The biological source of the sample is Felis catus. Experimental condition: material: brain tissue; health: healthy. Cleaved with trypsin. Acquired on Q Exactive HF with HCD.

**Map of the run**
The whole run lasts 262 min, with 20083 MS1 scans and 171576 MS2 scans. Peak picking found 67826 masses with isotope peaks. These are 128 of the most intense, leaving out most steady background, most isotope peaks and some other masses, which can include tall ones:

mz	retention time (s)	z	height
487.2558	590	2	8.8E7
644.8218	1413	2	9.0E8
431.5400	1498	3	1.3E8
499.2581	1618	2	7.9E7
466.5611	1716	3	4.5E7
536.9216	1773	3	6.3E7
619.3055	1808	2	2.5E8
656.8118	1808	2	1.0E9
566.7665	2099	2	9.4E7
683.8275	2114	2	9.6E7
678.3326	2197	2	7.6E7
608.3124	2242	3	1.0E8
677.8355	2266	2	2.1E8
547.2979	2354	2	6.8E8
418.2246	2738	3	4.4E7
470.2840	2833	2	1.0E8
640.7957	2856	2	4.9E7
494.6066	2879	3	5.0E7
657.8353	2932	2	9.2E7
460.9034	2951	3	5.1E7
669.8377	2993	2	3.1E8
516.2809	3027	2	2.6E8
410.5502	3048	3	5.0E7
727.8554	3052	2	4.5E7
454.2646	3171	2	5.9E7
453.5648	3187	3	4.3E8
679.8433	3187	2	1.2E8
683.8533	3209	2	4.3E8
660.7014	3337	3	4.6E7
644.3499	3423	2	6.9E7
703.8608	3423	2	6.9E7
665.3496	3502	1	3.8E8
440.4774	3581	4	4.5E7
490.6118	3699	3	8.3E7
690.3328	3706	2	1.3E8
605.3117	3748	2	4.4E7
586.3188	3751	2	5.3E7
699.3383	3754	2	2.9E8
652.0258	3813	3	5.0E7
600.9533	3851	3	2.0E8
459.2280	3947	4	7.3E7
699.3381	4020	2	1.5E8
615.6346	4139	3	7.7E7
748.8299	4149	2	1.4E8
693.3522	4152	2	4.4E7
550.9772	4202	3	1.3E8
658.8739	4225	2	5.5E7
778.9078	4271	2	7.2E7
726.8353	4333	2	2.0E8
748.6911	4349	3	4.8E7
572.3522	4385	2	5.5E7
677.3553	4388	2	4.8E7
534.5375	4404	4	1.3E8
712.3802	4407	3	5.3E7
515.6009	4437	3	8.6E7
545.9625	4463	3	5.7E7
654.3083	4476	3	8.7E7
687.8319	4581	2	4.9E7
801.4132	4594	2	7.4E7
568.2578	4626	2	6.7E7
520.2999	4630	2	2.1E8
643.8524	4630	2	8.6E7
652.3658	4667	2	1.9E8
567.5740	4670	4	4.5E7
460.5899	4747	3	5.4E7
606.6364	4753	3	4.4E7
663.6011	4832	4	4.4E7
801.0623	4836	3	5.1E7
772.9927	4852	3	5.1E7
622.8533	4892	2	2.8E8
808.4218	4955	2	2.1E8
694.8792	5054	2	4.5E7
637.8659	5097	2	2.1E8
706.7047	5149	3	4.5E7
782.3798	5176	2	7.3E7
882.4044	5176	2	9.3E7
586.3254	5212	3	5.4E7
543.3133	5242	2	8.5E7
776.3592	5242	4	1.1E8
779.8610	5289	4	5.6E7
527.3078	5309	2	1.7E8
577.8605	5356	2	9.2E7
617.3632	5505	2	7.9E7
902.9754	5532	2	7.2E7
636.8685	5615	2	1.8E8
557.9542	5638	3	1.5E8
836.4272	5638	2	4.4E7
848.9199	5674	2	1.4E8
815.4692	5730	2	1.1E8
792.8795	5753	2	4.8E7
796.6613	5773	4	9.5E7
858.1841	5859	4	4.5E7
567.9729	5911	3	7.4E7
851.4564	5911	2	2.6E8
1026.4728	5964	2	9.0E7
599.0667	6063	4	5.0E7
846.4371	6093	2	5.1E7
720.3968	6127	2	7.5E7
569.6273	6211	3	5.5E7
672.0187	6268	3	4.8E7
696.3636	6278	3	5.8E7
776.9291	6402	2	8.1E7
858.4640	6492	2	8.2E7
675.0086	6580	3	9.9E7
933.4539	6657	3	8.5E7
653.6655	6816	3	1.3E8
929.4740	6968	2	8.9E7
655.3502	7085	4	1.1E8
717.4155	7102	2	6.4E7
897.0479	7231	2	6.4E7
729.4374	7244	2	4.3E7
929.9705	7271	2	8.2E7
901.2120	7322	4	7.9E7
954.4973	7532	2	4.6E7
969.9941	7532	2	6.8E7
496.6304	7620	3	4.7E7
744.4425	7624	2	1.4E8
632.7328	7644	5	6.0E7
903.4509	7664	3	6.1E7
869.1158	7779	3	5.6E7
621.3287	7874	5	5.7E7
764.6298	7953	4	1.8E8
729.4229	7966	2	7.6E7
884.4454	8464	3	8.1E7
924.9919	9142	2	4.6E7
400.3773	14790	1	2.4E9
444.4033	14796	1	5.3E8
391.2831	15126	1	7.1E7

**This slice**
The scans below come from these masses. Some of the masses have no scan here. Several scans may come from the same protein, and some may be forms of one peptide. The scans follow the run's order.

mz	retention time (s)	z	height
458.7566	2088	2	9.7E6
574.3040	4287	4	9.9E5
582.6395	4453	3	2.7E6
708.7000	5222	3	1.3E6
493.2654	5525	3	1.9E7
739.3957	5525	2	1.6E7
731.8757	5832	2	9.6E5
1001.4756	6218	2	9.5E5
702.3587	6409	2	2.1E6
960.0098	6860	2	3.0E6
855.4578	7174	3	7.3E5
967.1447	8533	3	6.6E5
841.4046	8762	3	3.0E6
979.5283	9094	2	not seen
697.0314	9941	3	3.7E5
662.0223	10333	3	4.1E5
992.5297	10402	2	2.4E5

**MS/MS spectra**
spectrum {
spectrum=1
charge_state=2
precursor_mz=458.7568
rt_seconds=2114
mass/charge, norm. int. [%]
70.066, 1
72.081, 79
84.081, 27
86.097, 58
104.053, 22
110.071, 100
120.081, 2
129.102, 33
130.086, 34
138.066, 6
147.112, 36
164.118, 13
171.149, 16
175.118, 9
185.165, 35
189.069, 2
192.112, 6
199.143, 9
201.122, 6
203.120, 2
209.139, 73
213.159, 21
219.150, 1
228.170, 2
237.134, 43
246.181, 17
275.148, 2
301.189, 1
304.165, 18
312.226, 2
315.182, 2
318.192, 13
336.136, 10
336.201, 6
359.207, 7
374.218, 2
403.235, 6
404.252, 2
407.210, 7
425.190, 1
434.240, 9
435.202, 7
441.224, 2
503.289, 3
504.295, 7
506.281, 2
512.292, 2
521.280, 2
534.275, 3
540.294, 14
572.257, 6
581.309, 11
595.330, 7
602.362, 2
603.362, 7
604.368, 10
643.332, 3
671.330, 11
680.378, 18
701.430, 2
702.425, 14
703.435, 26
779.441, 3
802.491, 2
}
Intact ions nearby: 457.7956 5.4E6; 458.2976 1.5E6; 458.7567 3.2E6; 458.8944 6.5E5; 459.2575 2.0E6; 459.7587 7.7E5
Marked peaks: {"y1+ +K": 147.112, "y2+ +V": 246.181, "y4+ +GM": 434.240, "y5+ +F": 581.309, "y6+ +V": 680.378, "y7+ +V": 779.441, "b2+ +HV": 237.134, "b3+ +V": 336.201, "b5+ +FG": 540.294, "b6+ +M": 671.330, "y1-H2O+": 129.102, "y1-NH3+": 130.086, "y2-H2O+": 228.170, "y3-H2O+": 359.207, "b3-H2O+": 318.192, "a2+": 209.139, "a5+": 512.292, "a6+": 643.332, "internal-VV-CO": 171.149, "internal-GM": 189.069, "internal-VV": 199.143, "internal-VFG": 304.165, "internal-FGM": 336.136, "internal-VVFG": 403.235, "internal-VFGM": 435.202, "immonium V": 72.081, "immonium K-NH3": 84.081, "immonium M": 104.053, "immonium H": 110.071, "immonium F": 120.081}
Proposed peptide: HVVFGMVK (99%)

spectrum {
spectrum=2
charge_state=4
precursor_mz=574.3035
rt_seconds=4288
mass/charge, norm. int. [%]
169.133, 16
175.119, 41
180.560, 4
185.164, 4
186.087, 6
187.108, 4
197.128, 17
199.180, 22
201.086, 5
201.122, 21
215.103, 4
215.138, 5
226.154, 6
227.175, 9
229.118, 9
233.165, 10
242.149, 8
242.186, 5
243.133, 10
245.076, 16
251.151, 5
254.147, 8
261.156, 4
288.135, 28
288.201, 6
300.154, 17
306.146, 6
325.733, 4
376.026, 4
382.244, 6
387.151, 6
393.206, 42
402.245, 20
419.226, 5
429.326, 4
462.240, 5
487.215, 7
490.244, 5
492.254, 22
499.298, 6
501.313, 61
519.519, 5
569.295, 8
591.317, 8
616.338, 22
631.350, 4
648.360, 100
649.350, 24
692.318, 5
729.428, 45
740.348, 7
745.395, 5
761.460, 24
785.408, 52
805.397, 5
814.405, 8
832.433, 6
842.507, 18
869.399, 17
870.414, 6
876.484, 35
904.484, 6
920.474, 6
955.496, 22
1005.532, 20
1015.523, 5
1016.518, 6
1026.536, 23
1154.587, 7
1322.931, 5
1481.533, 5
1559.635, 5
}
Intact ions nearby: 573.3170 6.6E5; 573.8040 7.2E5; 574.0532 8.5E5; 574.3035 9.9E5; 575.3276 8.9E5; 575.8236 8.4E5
Marked peaks: {"y1+ +R": 175.119, "y4+ +VSM": 492.254, "y5+ +V": 591.317, "y6+ +G": 648.360, "y7+ +H": 785.408, "y7++": 393.206, "y9+ +GI": 955.496, "y10+ +A": 1026.536, "y11+ +Q": 1154.587, "y16-NH3++": 869.399, "b6-NH3++": 261.156, "b7-H2O+": 649.350, "b15-H2O++": 745.395, "b16-NH3++": 814.405, "precursor-H2O++++": 569.295, "internal-AGI": 242.149, "internal-VGP": 254.147}
Proposed peptide: GVGPVKENDEIQAGIHGVVSMR picked at isotope +2 (85%)

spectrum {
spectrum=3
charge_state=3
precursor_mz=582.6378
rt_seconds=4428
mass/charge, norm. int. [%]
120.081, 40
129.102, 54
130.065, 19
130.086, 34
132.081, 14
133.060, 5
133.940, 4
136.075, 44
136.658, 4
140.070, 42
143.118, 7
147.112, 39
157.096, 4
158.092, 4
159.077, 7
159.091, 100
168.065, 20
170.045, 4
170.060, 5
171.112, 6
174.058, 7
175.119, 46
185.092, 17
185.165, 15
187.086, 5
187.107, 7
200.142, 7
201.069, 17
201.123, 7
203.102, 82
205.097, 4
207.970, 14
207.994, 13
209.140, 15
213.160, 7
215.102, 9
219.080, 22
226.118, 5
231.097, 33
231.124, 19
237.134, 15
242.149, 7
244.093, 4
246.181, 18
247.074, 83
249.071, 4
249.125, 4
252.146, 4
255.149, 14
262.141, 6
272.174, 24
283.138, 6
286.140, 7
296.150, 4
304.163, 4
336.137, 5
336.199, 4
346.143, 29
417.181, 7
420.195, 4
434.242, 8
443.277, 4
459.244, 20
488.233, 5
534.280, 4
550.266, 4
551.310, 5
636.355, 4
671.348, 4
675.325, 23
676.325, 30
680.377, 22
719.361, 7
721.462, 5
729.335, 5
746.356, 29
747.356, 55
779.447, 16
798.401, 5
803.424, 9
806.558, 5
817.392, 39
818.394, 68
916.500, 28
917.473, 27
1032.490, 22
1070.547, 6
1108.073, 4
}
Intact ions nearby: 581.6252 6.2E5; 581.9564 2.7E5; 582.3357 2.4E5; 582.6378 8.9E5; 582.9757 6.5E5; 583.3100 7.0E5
Compared with scan 1, the neutral mass is about 829.39 Da heavier. Shared peaks include that scan's y1+, y2+, y4+, y6+ and y7+.
Marked peaks: {"y1+ +K": 147.112, "y2+ +V": 246.181, "y4+ +GM": 434.242, "y6+ +VF": 680.377, "y7+ +V": 779.447, "y8+ +H": 916.500, "y10++ +GK": 551.310, "b2+ +TE": 231.097, "y1-H2O+": 129.102, "y1-NH3+": 130.086, "a2+": 203.102, "internal-LDG": 286.140, "internal-VFG": 304.163, "internal-FGM": 336.137, "internal-HVV": 336.199, "immonium F": 120.081, "immonium W": 159.091}
Proposed peptide: TEWLDGKHVVFGMVK (99%)

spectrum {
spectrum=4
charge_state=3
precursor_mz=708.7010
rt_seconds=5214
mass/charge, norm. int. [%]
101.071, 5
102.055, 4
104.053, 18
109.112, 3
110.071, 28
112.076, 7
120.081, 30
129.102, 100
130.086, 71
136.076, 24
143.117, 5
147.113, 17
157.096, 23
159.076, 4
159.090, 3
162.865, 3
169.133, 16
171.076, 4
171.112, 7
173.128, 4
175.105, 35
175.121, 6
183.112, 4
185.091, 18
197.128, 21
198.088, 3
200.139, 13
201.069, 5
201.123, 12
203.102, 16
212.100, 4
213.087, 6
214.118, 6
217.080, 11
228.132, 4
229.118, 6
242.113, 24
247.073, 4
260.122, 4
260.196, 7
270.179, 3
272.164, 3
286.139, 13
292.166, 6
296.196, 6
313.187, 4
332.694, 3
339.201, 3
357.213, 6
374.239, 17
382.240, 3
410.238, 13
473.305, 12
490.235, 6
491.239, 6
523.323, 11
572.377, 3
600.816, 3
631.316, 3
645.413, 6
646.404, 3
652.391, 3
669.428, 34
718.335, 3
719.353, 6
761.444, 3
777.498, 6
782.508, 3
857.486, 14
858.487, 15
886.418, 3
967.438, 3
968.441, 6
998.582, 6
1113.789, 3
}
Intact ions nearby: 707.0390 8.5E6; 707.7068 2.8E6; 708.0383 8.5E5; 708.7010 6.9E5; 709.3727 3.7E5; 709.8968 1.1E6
Marked peaks: {"y1+ +K": 147.113, "y2+ +L": 260.196, "y3+ +N": 374.239, "y4+ +V": 473.305, "y5+ +V": 572.377, "y6+ +P": 669.428, "y7+ +I": 782.508, "y9+ +SE": 998.582, "b2+ +TT": 203.102, "b3+ +G": 260.122, "y1-H2O+": 129.102, "y1-NH3+": 130.086, "y3-NH3+": 357.213, "y6-NH3+": 652.391, "b2-H2O+": 185.091, "b3-H2O+": 242.113, "a2+": 175.105, "internal-GLD": 286.139, "internal-PVV": 296.196, "internal-VVN": 313.187, "internal-PVVN": 410.238, "internal-PVVNL": 523.323, "immonium E": 102.055, "immonium M": 104.053, "immonium Y": 136.076}
Proposed peptide: TTGLDMSEYKSEIPVVNLK (99%)

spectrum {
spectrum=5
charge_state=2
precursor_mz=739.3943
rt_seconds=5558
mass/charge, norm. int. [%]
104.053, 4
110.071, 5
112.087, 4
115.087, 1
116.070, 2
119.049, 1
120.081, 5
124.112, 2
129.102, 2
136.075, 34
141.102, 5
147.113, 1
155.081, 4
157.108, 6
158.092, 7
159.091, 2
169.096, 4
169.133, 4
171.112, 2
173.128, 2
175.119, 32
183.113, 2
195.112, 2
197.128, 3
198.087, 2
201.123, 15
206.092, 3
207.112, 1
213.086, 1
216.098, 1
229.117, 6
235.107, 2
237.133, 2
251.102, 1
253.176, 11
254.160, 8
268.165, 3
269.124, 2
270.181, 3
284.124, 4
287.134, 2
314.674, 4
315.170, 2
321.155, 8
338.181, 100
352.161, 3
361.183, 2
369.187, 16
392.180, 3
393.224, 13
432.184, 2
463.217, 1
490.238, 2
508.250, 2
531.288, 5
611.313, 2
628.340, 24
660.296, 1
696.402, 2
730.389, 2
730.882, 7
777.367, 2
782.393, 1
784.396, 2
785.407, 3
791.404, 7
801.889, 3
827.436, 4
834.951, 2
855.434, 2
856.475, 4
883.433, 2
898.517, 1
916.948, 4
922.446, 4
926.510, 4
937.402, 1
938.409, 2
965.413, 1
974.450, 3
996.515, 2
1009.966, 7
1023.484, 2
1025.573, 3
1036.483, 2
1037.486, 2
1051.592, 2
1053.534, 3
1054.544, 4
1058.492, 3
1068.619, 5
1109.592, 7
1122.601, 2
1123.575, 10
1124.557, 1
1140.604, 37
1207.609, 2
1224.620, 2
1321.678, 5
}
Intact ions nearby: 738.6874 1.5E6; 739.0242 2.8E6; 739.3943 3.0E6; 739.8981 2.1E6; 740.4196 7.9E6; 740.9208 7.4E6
Marked peaks: {"y1+ +R": 175.119, "y2+ +Y": 338.181, "y7+": 883.433, "y8+ +L": 996.515, "y9+ +L": 1109.592, "y10+ +D": 1224.620, "y11+ +P": 1321.678, "b2+ +RP": 254.160, "b3+ +D": 369.187, "b6+ +LLT": 696.402, "b7+ +M": 827.436, "b8+ +V": 926.510, "b9+ +V": 1025.573, "b10+ +D": 1140.604, "y1-H2O+": 157.108, "y1-NH3+": 158.092, "y2-NH3+": 321.155, "y10-NH3+": 1207.609, "b2-NH3+": 237.133, "b3-NH3+": 352.161, "b10-H2O+": 1122.601, "b10-NH3+": 1123.575, "a8+": 898.517, "precursor-H2O++": 730.389, "precursor-NH3++": 730.882, "internal-DL-CO": 201.123, "internal-PD": 213.086, "internal-DL": 229.117, "immonium M": 104.053, "immonium R-NH3": 112.087, "immonium Y": 136.075}
Proposed peptide: RPDLLTMVVDYR (99%)

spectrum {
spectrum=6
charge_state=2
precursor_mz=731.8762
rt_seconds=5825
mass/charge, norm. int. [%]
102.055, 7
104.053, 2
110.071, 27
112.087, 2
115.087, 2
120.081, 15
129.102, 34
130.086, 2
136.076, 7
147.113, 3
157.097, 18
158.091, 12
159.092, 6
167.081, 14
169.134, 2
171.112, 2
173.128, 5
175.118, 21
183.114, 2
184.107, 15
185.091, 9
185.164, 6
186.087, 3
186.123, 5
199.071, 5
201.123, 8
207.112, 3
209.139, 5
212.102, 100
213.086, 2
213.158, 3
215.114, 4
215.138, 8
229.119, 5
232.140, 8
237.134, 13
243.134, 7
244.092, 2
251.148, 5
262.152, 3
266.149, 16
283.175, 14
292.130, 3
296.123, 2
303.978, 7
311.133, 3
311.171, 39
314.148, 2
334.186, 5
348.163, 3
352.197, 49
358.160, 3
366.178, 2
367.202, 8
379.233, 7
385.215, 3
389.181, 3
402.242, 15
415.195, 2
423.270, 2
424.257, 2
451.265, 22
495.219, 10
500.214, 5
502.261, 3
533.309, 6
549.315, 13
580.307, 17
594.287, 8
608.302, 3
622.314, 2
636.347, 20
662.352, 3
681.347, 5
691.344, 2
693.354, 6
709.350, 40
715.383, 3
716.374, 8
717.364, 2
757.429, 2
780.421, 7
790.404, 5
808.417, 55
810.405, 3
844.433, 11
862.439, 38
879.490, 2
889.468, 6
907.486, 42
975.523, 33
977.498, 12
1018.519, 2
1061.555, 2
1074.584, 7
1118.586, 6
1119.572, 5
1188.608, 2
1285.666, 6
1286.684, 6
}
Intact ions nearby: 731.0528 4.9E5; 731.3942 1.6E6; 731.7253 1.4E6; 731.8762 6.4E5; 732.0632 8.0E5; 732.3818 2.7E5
Marked peaks: {"y1+ +K": 147.113, "y5+": 533.309, "y6+ +E": 662.352, "y9+ +SDI": 977.498, "b2+ +GV": 157.097, "y1-NH3+": 130.086, "y2-NH3+": 201.123, "y7-H2O+": 757.429, "y11-H2O++": 580.307, "a2+": 129.102, "immonium E": 102.055, "immonium M": 104.053}
Proposed peptide: GVESLSDIEMALAK (90%)
Probably co-isolated: TLHVEEVVPNVIEPSFGLGR [z=3] - y1+ 175.118, b2+ 215.138, y2+ 232.140, b3+ 352.197, y4+ 402.242, b4+ 451.265, y5+ 549.315, y6+ 636.347, b6+ 709.350, b7+ 808.417, y8+ 862.439, b8+ 907.486, y9+ 975.523, b10+ 1118.586

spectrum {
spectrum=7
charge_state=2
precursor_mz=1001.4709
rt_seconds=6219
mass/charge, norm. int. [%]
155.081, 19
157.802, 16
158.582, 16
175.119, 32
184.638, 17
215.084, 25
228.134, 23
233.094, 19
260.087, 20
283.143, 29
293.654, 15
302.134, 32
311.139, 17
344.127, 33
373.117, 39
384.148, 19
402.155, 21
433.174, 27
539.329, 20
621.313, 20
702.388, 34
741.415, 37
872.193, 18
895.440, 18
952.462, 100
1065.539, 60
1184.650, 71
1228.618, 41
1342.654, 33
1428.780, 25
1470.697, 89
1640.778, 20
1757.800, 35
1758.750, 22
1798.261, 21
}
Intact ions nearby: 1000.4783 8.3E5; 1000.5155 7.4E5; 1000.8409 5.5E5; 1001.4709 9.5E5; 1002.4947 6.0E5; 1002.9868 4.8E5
Marked peaks: {"y1+ +R": 175.119, "y7+": 895.440, "y8+ +G": 952.462, "y9+ +I": 1065.539, "y10+ +Y": 1228.618, "y11+ +N": 1342.654, "y12+ +Q": 1470.697, "b2+ +MT": 233.094, "b4+ +EA": 433.174, "b2-H2O+": 215.084, "b3-H2O+": 344.127, "internal-VQ": 228.134, "internal-TEA": 302.134}
Proposed peptide: MTEAVQNYIGSLNWGYR (99%)

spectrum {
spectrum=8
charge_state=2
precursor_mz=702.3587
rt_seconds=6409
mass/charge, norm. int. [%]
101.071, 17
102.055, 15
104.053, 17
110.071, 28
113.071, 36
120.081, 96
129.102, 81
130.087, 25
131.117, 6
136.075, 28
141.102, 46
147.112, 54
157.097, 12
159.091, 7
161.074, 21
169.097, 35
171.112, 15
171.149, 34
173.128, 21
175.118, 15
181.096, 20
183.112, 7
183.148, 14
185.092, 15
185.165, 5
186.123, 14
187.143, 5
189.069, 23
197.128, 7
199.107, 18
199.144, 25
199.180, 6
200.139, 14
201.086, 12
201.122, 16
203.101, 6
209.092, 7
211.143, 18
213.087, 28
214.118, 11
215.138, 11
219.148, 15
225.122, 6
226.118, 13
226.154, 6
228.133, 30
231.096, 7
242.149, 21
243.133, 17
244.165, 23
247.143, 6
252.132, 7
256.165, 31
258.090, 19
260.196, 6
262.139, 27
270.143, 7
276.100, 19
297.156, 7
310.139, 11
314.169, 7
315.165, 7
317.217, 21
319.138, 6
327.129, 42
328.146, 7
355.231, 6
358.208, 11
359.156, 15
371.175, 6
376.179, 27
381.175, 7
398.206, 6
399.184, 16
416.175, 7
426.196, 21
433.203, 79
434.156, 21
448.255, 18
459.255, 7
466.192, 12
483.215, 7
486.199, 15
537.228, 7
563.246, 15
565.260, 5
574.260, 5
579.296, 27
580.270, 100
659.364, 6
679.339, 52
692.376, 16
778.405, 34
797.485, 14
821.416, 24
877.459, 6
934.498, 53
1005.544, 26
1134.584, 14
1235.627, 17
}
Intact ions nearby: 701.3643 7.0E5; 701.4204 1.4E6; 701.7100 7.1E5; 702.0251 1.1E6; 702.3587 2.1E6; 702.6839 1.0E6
Marked peaks: {"y1+ +K": 147.112, "y2+ +L": 260.196, "y3+ +G": 317.217, "y4+ +M": 448.255, "y5+ +M": 579.296, "y6+ +I": 692.376, "y7+ +E": 821.416, "y8+ +L": 934.498, "y9+ +A": 1005.544, "y10+ +E": 1134.584, "y11+ +T": 1235.627, "b2+ +AP": 169.097, "b3+ +T": 270.143, "b4+ +E": 399.184, "y1-H2O+": 129.102, "y1-NH3+": 130.087, "b3-H2O+": 252.132, "b4-H2O+": 381.175, "a2+": 141.102, "a3+": 242.149, "internal-PTE-H2O": 310.139, "internal-EAL": 314.169, "internal-PTE": 328.146, "immonium E": 102.055, "immonium M": 104.053}
Proposed peptide: APTEALEIMMGLK (99%)
Probably co-isolated: GMSLNLEPDNVGVVVFGNDK [z=3] - b2+ 189.069, y2+ 262.139, b3+ 276.100, y3+ 376.179, y4+ 433.203, y5+ 580.270, y6+ 679.339, y7+ 778.405

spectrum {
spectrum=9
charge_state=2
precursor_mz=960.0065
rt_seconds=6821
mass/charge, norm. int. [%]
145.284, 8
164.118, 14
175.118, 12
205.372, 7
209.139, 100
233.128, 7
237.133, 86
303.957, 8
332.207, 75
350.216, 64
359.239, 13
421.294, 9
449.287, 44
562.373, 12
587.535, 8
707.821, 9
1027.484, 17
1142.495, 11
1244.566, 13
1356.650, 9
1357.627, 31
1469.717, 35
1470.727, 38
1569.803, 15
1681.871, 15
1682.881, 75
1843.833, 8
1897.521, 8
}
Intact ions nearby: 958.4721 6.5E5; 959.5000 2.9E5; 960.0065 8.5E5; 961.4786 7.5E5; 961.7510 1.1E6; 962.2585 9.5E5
Marked peaks: {"y1+ +R": 175.118, "y3+ +AL": 359.239, "y9+": 1027.484, "y10+ +D": 1142.495, "y12+ +LT": 1356.650, "y13+ +I": 1469.717, "y15+ +LV": 1681.871, "b2+ +HV": 237.133, "b3+ +L": 350.216, "b4+ +V": 449.287, "b5+ +I": 562.373, "b3-H2O+": 332.207, "a2+": 209.139, "a4+": 421.294, "y13+ isotope": 1470.727, "y15+ isotope": 1682.881}
Proposed peptide: HVLVILTDMSSYAEALR picked at isotope +1 (90%)

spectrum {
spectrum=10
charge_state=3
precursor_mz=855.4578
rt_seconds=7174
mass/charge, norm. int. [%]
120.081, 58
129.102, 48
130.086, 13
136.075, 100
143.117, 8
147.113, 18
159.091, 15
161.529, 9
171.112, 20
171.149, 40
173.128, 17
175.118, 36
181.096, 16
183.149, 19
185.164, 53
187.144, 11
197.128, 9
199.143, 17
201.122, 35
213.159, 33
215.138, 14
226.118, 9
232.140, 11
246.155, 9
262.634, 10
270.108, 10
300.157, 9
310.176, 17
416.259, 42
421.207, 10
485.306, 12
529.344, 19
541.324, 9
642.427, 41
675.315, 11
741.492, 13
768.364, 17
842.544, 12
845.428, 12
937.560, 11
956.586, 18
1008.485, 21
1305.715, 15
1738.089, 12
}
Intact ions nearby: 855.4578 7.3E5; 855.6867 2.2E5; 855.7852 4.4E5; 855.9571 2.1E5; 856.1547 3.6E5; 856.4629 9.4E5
Marked peaks: {"y1+ +R": 175.118, "y2+ +G": 232.140, "y4+ +AI": 416.259, "y5+ +L": 529.344, "y6+ +L": 642.427, "y7+ +V": 741.492, "y8+ +T": 842.544, "y9+ +N": 956.586, "y12+ +GEY": 1305.715, "b2+ +VV": 199.143, "a2+": 171.149, "immonium Y": 136.075}
Proposed peptide: VVAQSTSGGETIEGEYNTVLLAIGR (90%)

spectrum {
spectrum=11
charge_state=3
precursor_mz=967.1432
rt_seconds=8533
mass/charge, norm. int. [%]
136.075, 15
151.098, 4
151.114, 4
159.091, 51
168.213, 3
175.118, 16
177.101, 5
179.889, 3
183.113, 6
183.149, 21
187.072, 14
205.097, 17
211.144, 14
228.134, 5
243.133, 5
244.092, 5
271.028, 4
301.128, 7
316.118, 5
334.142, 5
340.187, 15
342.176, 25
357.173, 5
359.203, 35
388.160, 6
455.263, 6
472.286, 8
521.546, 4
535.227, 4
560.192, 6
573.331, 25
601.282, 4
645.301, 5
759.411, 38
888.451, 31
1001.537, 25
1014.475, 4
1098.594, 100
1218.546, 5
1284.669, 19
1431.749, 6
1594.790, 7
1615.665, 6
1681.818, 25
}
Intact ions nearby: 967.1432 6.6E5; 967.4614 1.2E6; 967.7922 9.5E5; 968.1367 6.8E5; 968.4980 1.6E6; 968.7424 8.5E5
Marked peaks: {"y1+ +R": 175.118, "y3+ +PS": 359.203, "y4+ +I": 472.286, "y5+ +T": 573.331, "y6+ +W": 759.411, "y7+ +E": 888.451, "y8+ +L": 1001.537, "y9+ +P": 1098.594, "y10+ +W": 1284.669, "y11+ +F": 1431.749, "y12+ +Y": 1594.790, "y13+ +S": 1681.818, "b2+ +FG": 205.097, "b3+ +E": 334.142, "b10+": 1218.546, "y3-NH3+": 342.176, "y4-NH3+": 455.263, "y4-NH3++": 228.134, "b5-NH3+": 560.192, "a2+": 177.101, "internal-PL-CO": 183.149, "internal-GE": 187.072, "internal-PL": 211.144, "internal-IE": 243.133, "internal-EN": 244.092, "internal-YH": 301.128, "internal-PLE": 340.187, "internal-ENI": 357.173, "internal-YHS": 388.160, "internal-HSYF": 535.227, "immonium Y": 136.075, "immonium W": 159.091}
Proposed peptide: FGEENIEVYHSYFWPLEWTIPSR (90%)

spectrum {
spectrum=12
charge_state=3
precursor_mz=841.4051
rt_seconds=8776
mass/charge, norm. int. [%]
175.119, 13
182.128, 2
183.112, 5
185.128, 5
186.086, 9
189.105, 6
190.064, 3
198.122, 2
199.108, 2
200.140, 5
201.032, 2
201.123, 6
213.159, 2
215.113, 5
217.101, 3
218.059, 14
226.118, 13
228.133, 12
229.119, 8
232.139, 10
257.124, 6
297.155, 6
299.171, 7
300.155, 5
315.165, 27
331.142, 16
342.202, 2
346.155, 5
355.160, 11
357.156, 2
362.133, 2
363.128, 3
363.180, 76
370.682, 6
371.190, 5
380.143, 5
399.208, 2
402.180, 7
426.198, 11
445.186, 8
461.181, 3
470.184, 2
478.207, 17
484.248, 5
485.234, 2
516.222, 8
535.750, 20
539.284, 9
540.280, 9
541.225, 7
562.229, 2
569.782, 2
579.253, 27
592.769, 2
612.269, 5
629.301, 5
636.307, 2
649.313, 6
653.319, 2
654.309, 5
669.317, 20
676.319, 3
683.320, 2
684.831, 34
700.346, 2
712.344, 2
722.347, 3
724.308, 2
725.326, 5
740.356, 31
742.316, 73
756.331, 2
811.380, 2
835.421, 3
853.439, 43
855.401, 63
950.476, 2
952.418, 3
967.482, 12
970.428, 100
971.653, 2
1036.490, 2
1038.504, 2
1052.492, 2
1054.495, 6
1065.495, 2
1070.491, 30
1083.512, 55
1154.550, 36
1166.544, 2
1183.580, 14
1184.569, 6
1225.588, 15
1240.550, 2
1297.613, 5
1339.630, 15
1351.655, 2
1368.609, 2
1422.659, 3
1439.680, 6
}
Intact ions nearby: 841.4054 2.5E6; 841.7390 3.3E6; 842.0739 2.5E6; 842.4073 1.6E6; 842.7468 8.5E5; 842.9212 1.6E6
Marked peaks: {"y1+ +R": 175.119, "y2+ +G": 232.139, "y3+ +M": 363.180, "y4+ +D": 478.207, "y5+ +T": 579.253, "y6+ +Y": 742.316, "y7+ +I": 855.401, "y8+ +D": 970.428, "y9+ +I": 1083.512, "y10+ +A": 1154.550, "y11+ +A": 1225.588, "y12+ +N": 1339.630, "b2+ +KA": 200.140, "b3+ +D": 315.165, "b5+ +PQ": 540.280, "b6+ +E": 669.317, "b7+ +A": 740.356, "b7++": 370.682, "b8+ +I": 853.439, "b9+ +N": 967.482, "b9++": 484.248, "b10+ +C": 1070.491, "b10++": 535.750, "b11+ +L": 1183.580, "b12+ +N": 1297.613, "b12++": 649.313, "b13++ +A": 684.831, "b14+ +A": 1439.680, "y2-NH3+": 215.113, "y3-NH3+": 346.155, "y4-NH3+": 461.181, "y5-NH3+": 562.229, "y6-H2O+": 724.308, "y8-H2O+": 952.418, "y9-H2O+": 1065.495, "b2-H2O+": 182.128, "b2-NH3+": 183.112, "b3-H2O+": 297.155, "b7-H2O+": 722.347, "b8-H2O+": 835.421, "b10-H2O+": 1052.492, "b11-NH3+": 1166.544, "b13-NH3++": 676.319, "b14-NH3+": 1422.659, "internal-AI": 185.128, "internal-NA": 186.086, "internal-CL-CO": 189.105, "internal-NC-CO": 190.064, "internal-PQ-CO": 198.122, "internal-ID-CO": 201.123, "internal-CL": 217.101, "internal-NC": 218.059, "internal-PQ": 226.118, "internal-IN": 228.133, "internal-ID": 229.119, "internal-NAA": 257.124, "internal-AIN": 299.171, "internal-AID": 300.155, "internal-INC": 331.142, "internal-IDI": 342.202, "internal-PQE": 355.160, "internal-YTD-H2O": 362.133, "internal-AAID": 371.190, "internal-YTD": 380.143, "internal-AINC": 402.180, "internal-PQEA": 426.198, "internal-NCLN": 445.186, "internal-DPQE": 470.184, "internal-PQEAI": 539.284, "internal-PQEAIN": 653.319}
Proposed peptide: KADPQEAINCLNAAIDIYTDMGR (99%)

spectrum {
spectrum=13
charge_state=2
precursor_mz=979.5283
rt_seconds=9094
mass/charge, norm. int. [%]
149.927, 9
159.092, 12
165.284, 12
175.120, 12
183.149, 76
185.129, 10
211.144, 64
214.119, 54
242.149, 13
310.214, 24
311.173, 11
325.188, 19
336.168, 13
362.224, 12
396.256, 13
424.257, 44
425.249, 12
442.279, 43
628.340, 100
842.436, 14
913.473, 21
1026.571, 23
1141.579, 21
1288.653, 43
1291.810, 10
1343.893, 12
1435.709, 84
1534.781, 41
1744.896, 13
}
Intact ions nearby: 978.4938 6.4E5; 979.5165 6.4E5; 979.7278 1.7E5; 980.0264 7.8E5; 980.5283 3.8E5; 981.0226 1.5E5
Marked peaks: {"y1+ +R": 175.120, "y4+ +PLG": 442.279, "y6+ +GE": 628.340, "y8+ +VD": 842.436, "y9+ +A": 913.473, "y10+ +I": 1026.571, "y11+ +D": 1141.579, "y12+ +F": 1288.653, "y13+ +F": 1435.709, "y14+ +V": 1534.781, "y16+ +PI": 1744.896, "b2+ +VN": 214.119, "b3+ +P": 311.173, "b4+ +I": 424.257, "y4-NH3+": 425.249, "internal-PI-CO": 183.149, "internal-IA": 185.129, "internal-PI": 211.144, "internal-PIV": 310.214, "internal-NPI": 325.188}
Proposed peptide: VNPIVFFDIAVDGEPLGR (99%)

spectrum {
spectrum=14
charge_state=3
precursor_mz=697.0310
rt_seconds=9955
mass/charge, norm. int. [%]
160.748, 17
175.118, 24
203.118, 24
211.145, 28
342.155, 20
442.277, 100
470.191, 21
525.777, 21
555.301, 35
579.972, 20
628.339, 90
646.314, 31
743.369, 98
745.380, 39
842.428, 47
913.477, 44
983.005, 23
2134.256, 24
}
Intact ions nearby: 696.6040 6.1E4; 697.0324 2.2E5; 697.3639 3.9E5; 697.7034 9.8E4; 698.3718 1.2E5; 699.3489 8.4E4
Relative to scan 13, the neutral mass is about 131.03 Da heavier. The peaks in common include that scan's y1+, y4+, y6+, y8+ and y9+.
Marked peaks: {"y1+ +R": 175.118, "y4+ +PLG": 442.277, "y6+ +GE": 628.339, "y7+ +D": 743.369, "y8+ +V": 842.428, "y9+ +A": 913.477, "b5+": 555.301, "a2+": 203.118, "internal-PI": 211.145}
Proposed peptide: MVNPIVFFDIAVDGEPLGR (90%)

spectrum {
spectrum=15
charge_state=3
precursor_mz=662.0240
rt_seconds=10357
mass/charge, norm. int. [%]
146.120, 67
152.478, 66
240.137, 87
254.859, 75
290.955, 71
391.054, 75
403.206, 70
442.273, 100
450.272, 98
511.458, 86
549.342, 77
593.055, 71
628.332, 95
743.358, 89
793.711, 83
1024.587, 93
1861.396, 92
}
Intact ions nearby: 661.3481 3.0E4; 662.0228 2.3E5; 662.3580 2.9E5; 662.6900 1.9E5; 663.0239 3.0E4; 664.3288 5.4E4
Marked peaks: {"y4+": 442.273, "y6+ +GE": 628.332, "y7+ +D": 743.358, "b2+ +(+26)-VN": 240.137, "b4+ +PI": 450.272, "b5+ +V": 549.342}
Proposed peptide: (+26)-VNPIVFFDIAVDGEPLGR (40%)

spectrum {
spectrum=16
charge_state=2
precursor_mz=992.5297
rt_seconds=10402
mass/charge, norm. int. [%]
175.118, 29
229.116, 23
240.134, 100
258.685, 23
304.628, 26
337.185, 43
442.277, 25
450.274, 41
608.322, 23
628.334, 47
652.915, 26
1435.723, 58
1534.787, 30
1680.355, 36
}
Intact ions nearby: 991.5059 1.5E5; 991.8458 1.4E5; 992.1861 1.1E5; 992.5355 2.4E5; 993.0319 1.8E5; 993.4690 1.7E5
Marked peaks: {"y1+ +R": 175.118, "y4+ +PLG": 442.277, "y6+ +GE": 628.334, "y13+": 1435.723, "y14+ +V": 1534.787, "b2+ +(+26)-VN": 240.134, "b3+ +P": 337.185, "b4+ +I": 450.274, "internal-DI": 229.116}
Proposed peptide: (+26)-VNPIVFFDIAVDGEPLGR (40%)

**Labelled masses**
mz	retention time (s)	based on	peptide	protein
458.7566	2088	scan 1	HVVFGMVK	PPIA
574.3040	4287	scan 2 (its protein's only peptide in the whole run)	GVGPVKENDEIQAGIHGVVSMR picked at isotope +2	FAHD1 (rests on one peptide)
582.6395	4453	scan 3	TEWLDGKHVVFGMVK	PPIA
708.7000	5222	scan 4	TTGLDMSEYKSEIPVVNLK	RTN3
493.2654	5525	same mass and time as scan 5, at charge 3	RPDLLTMVVDYR	PEA15
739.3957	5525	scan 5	RPDLLTMVVDYR	PEA15
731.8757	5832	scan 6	GVESLSDIEMALAK	MAP4
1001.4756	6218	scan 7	MTEAVQNYIGSLNWGYR	TXNRD1
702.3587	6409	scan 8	APTEALEIMMGLK	MAP4
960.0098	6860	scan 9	HVLVILTDMSSYAEALR picked at isotope +1	PGM1
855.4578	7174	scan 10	VVAQSTSGGETIEGEYNTVLLAIGR	TXNRD1
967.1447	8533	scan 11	FGEENIEVYHSYFWPLEWTIPSR	TXNRD1
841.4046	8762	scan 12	KADPQEAINCLNAAIDIYTDMGR	NAPB
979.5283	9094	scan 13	VNPIVFFDIAVDGEPLGR	PPIA
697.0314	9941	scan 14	MVNPIVFFDIAVDGEPLGR	PPIA
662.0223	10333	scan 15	(+26)-VNPIVFFDIAVDGEPLGR (only a guess)	PPIA, if the peptide is right
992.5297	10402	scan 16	(+26)-VNPIVFFDIAVDGEPLGR (only a guess)	PPIA, if the peptide is right

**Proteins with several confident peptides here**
- Scans 1, 3, 13 and 14: 4 peptides of Peptidyl-prolyl cis-trans isomerase A (PPIA, Q8HXS3). These scans cover residues 1-19 and 119-133 of its 164 residues. Scans 15 and 16 may belong here too.
- Scans 6 and 8: 2 peptides of Microtubule-associated protein (MAP4, A0ABI8AQJ9). These scans cover residues 237-249 and 386-399 of its 2258 residues.
- Scans 7, 10 and 11: 3 peptides of Thioredoxin reductase 1, cytoplasmic (TXNRD1, A0ABI7XWG7). These scans cover residues 266-282, 434-458 and 559-581 of its 662 residues.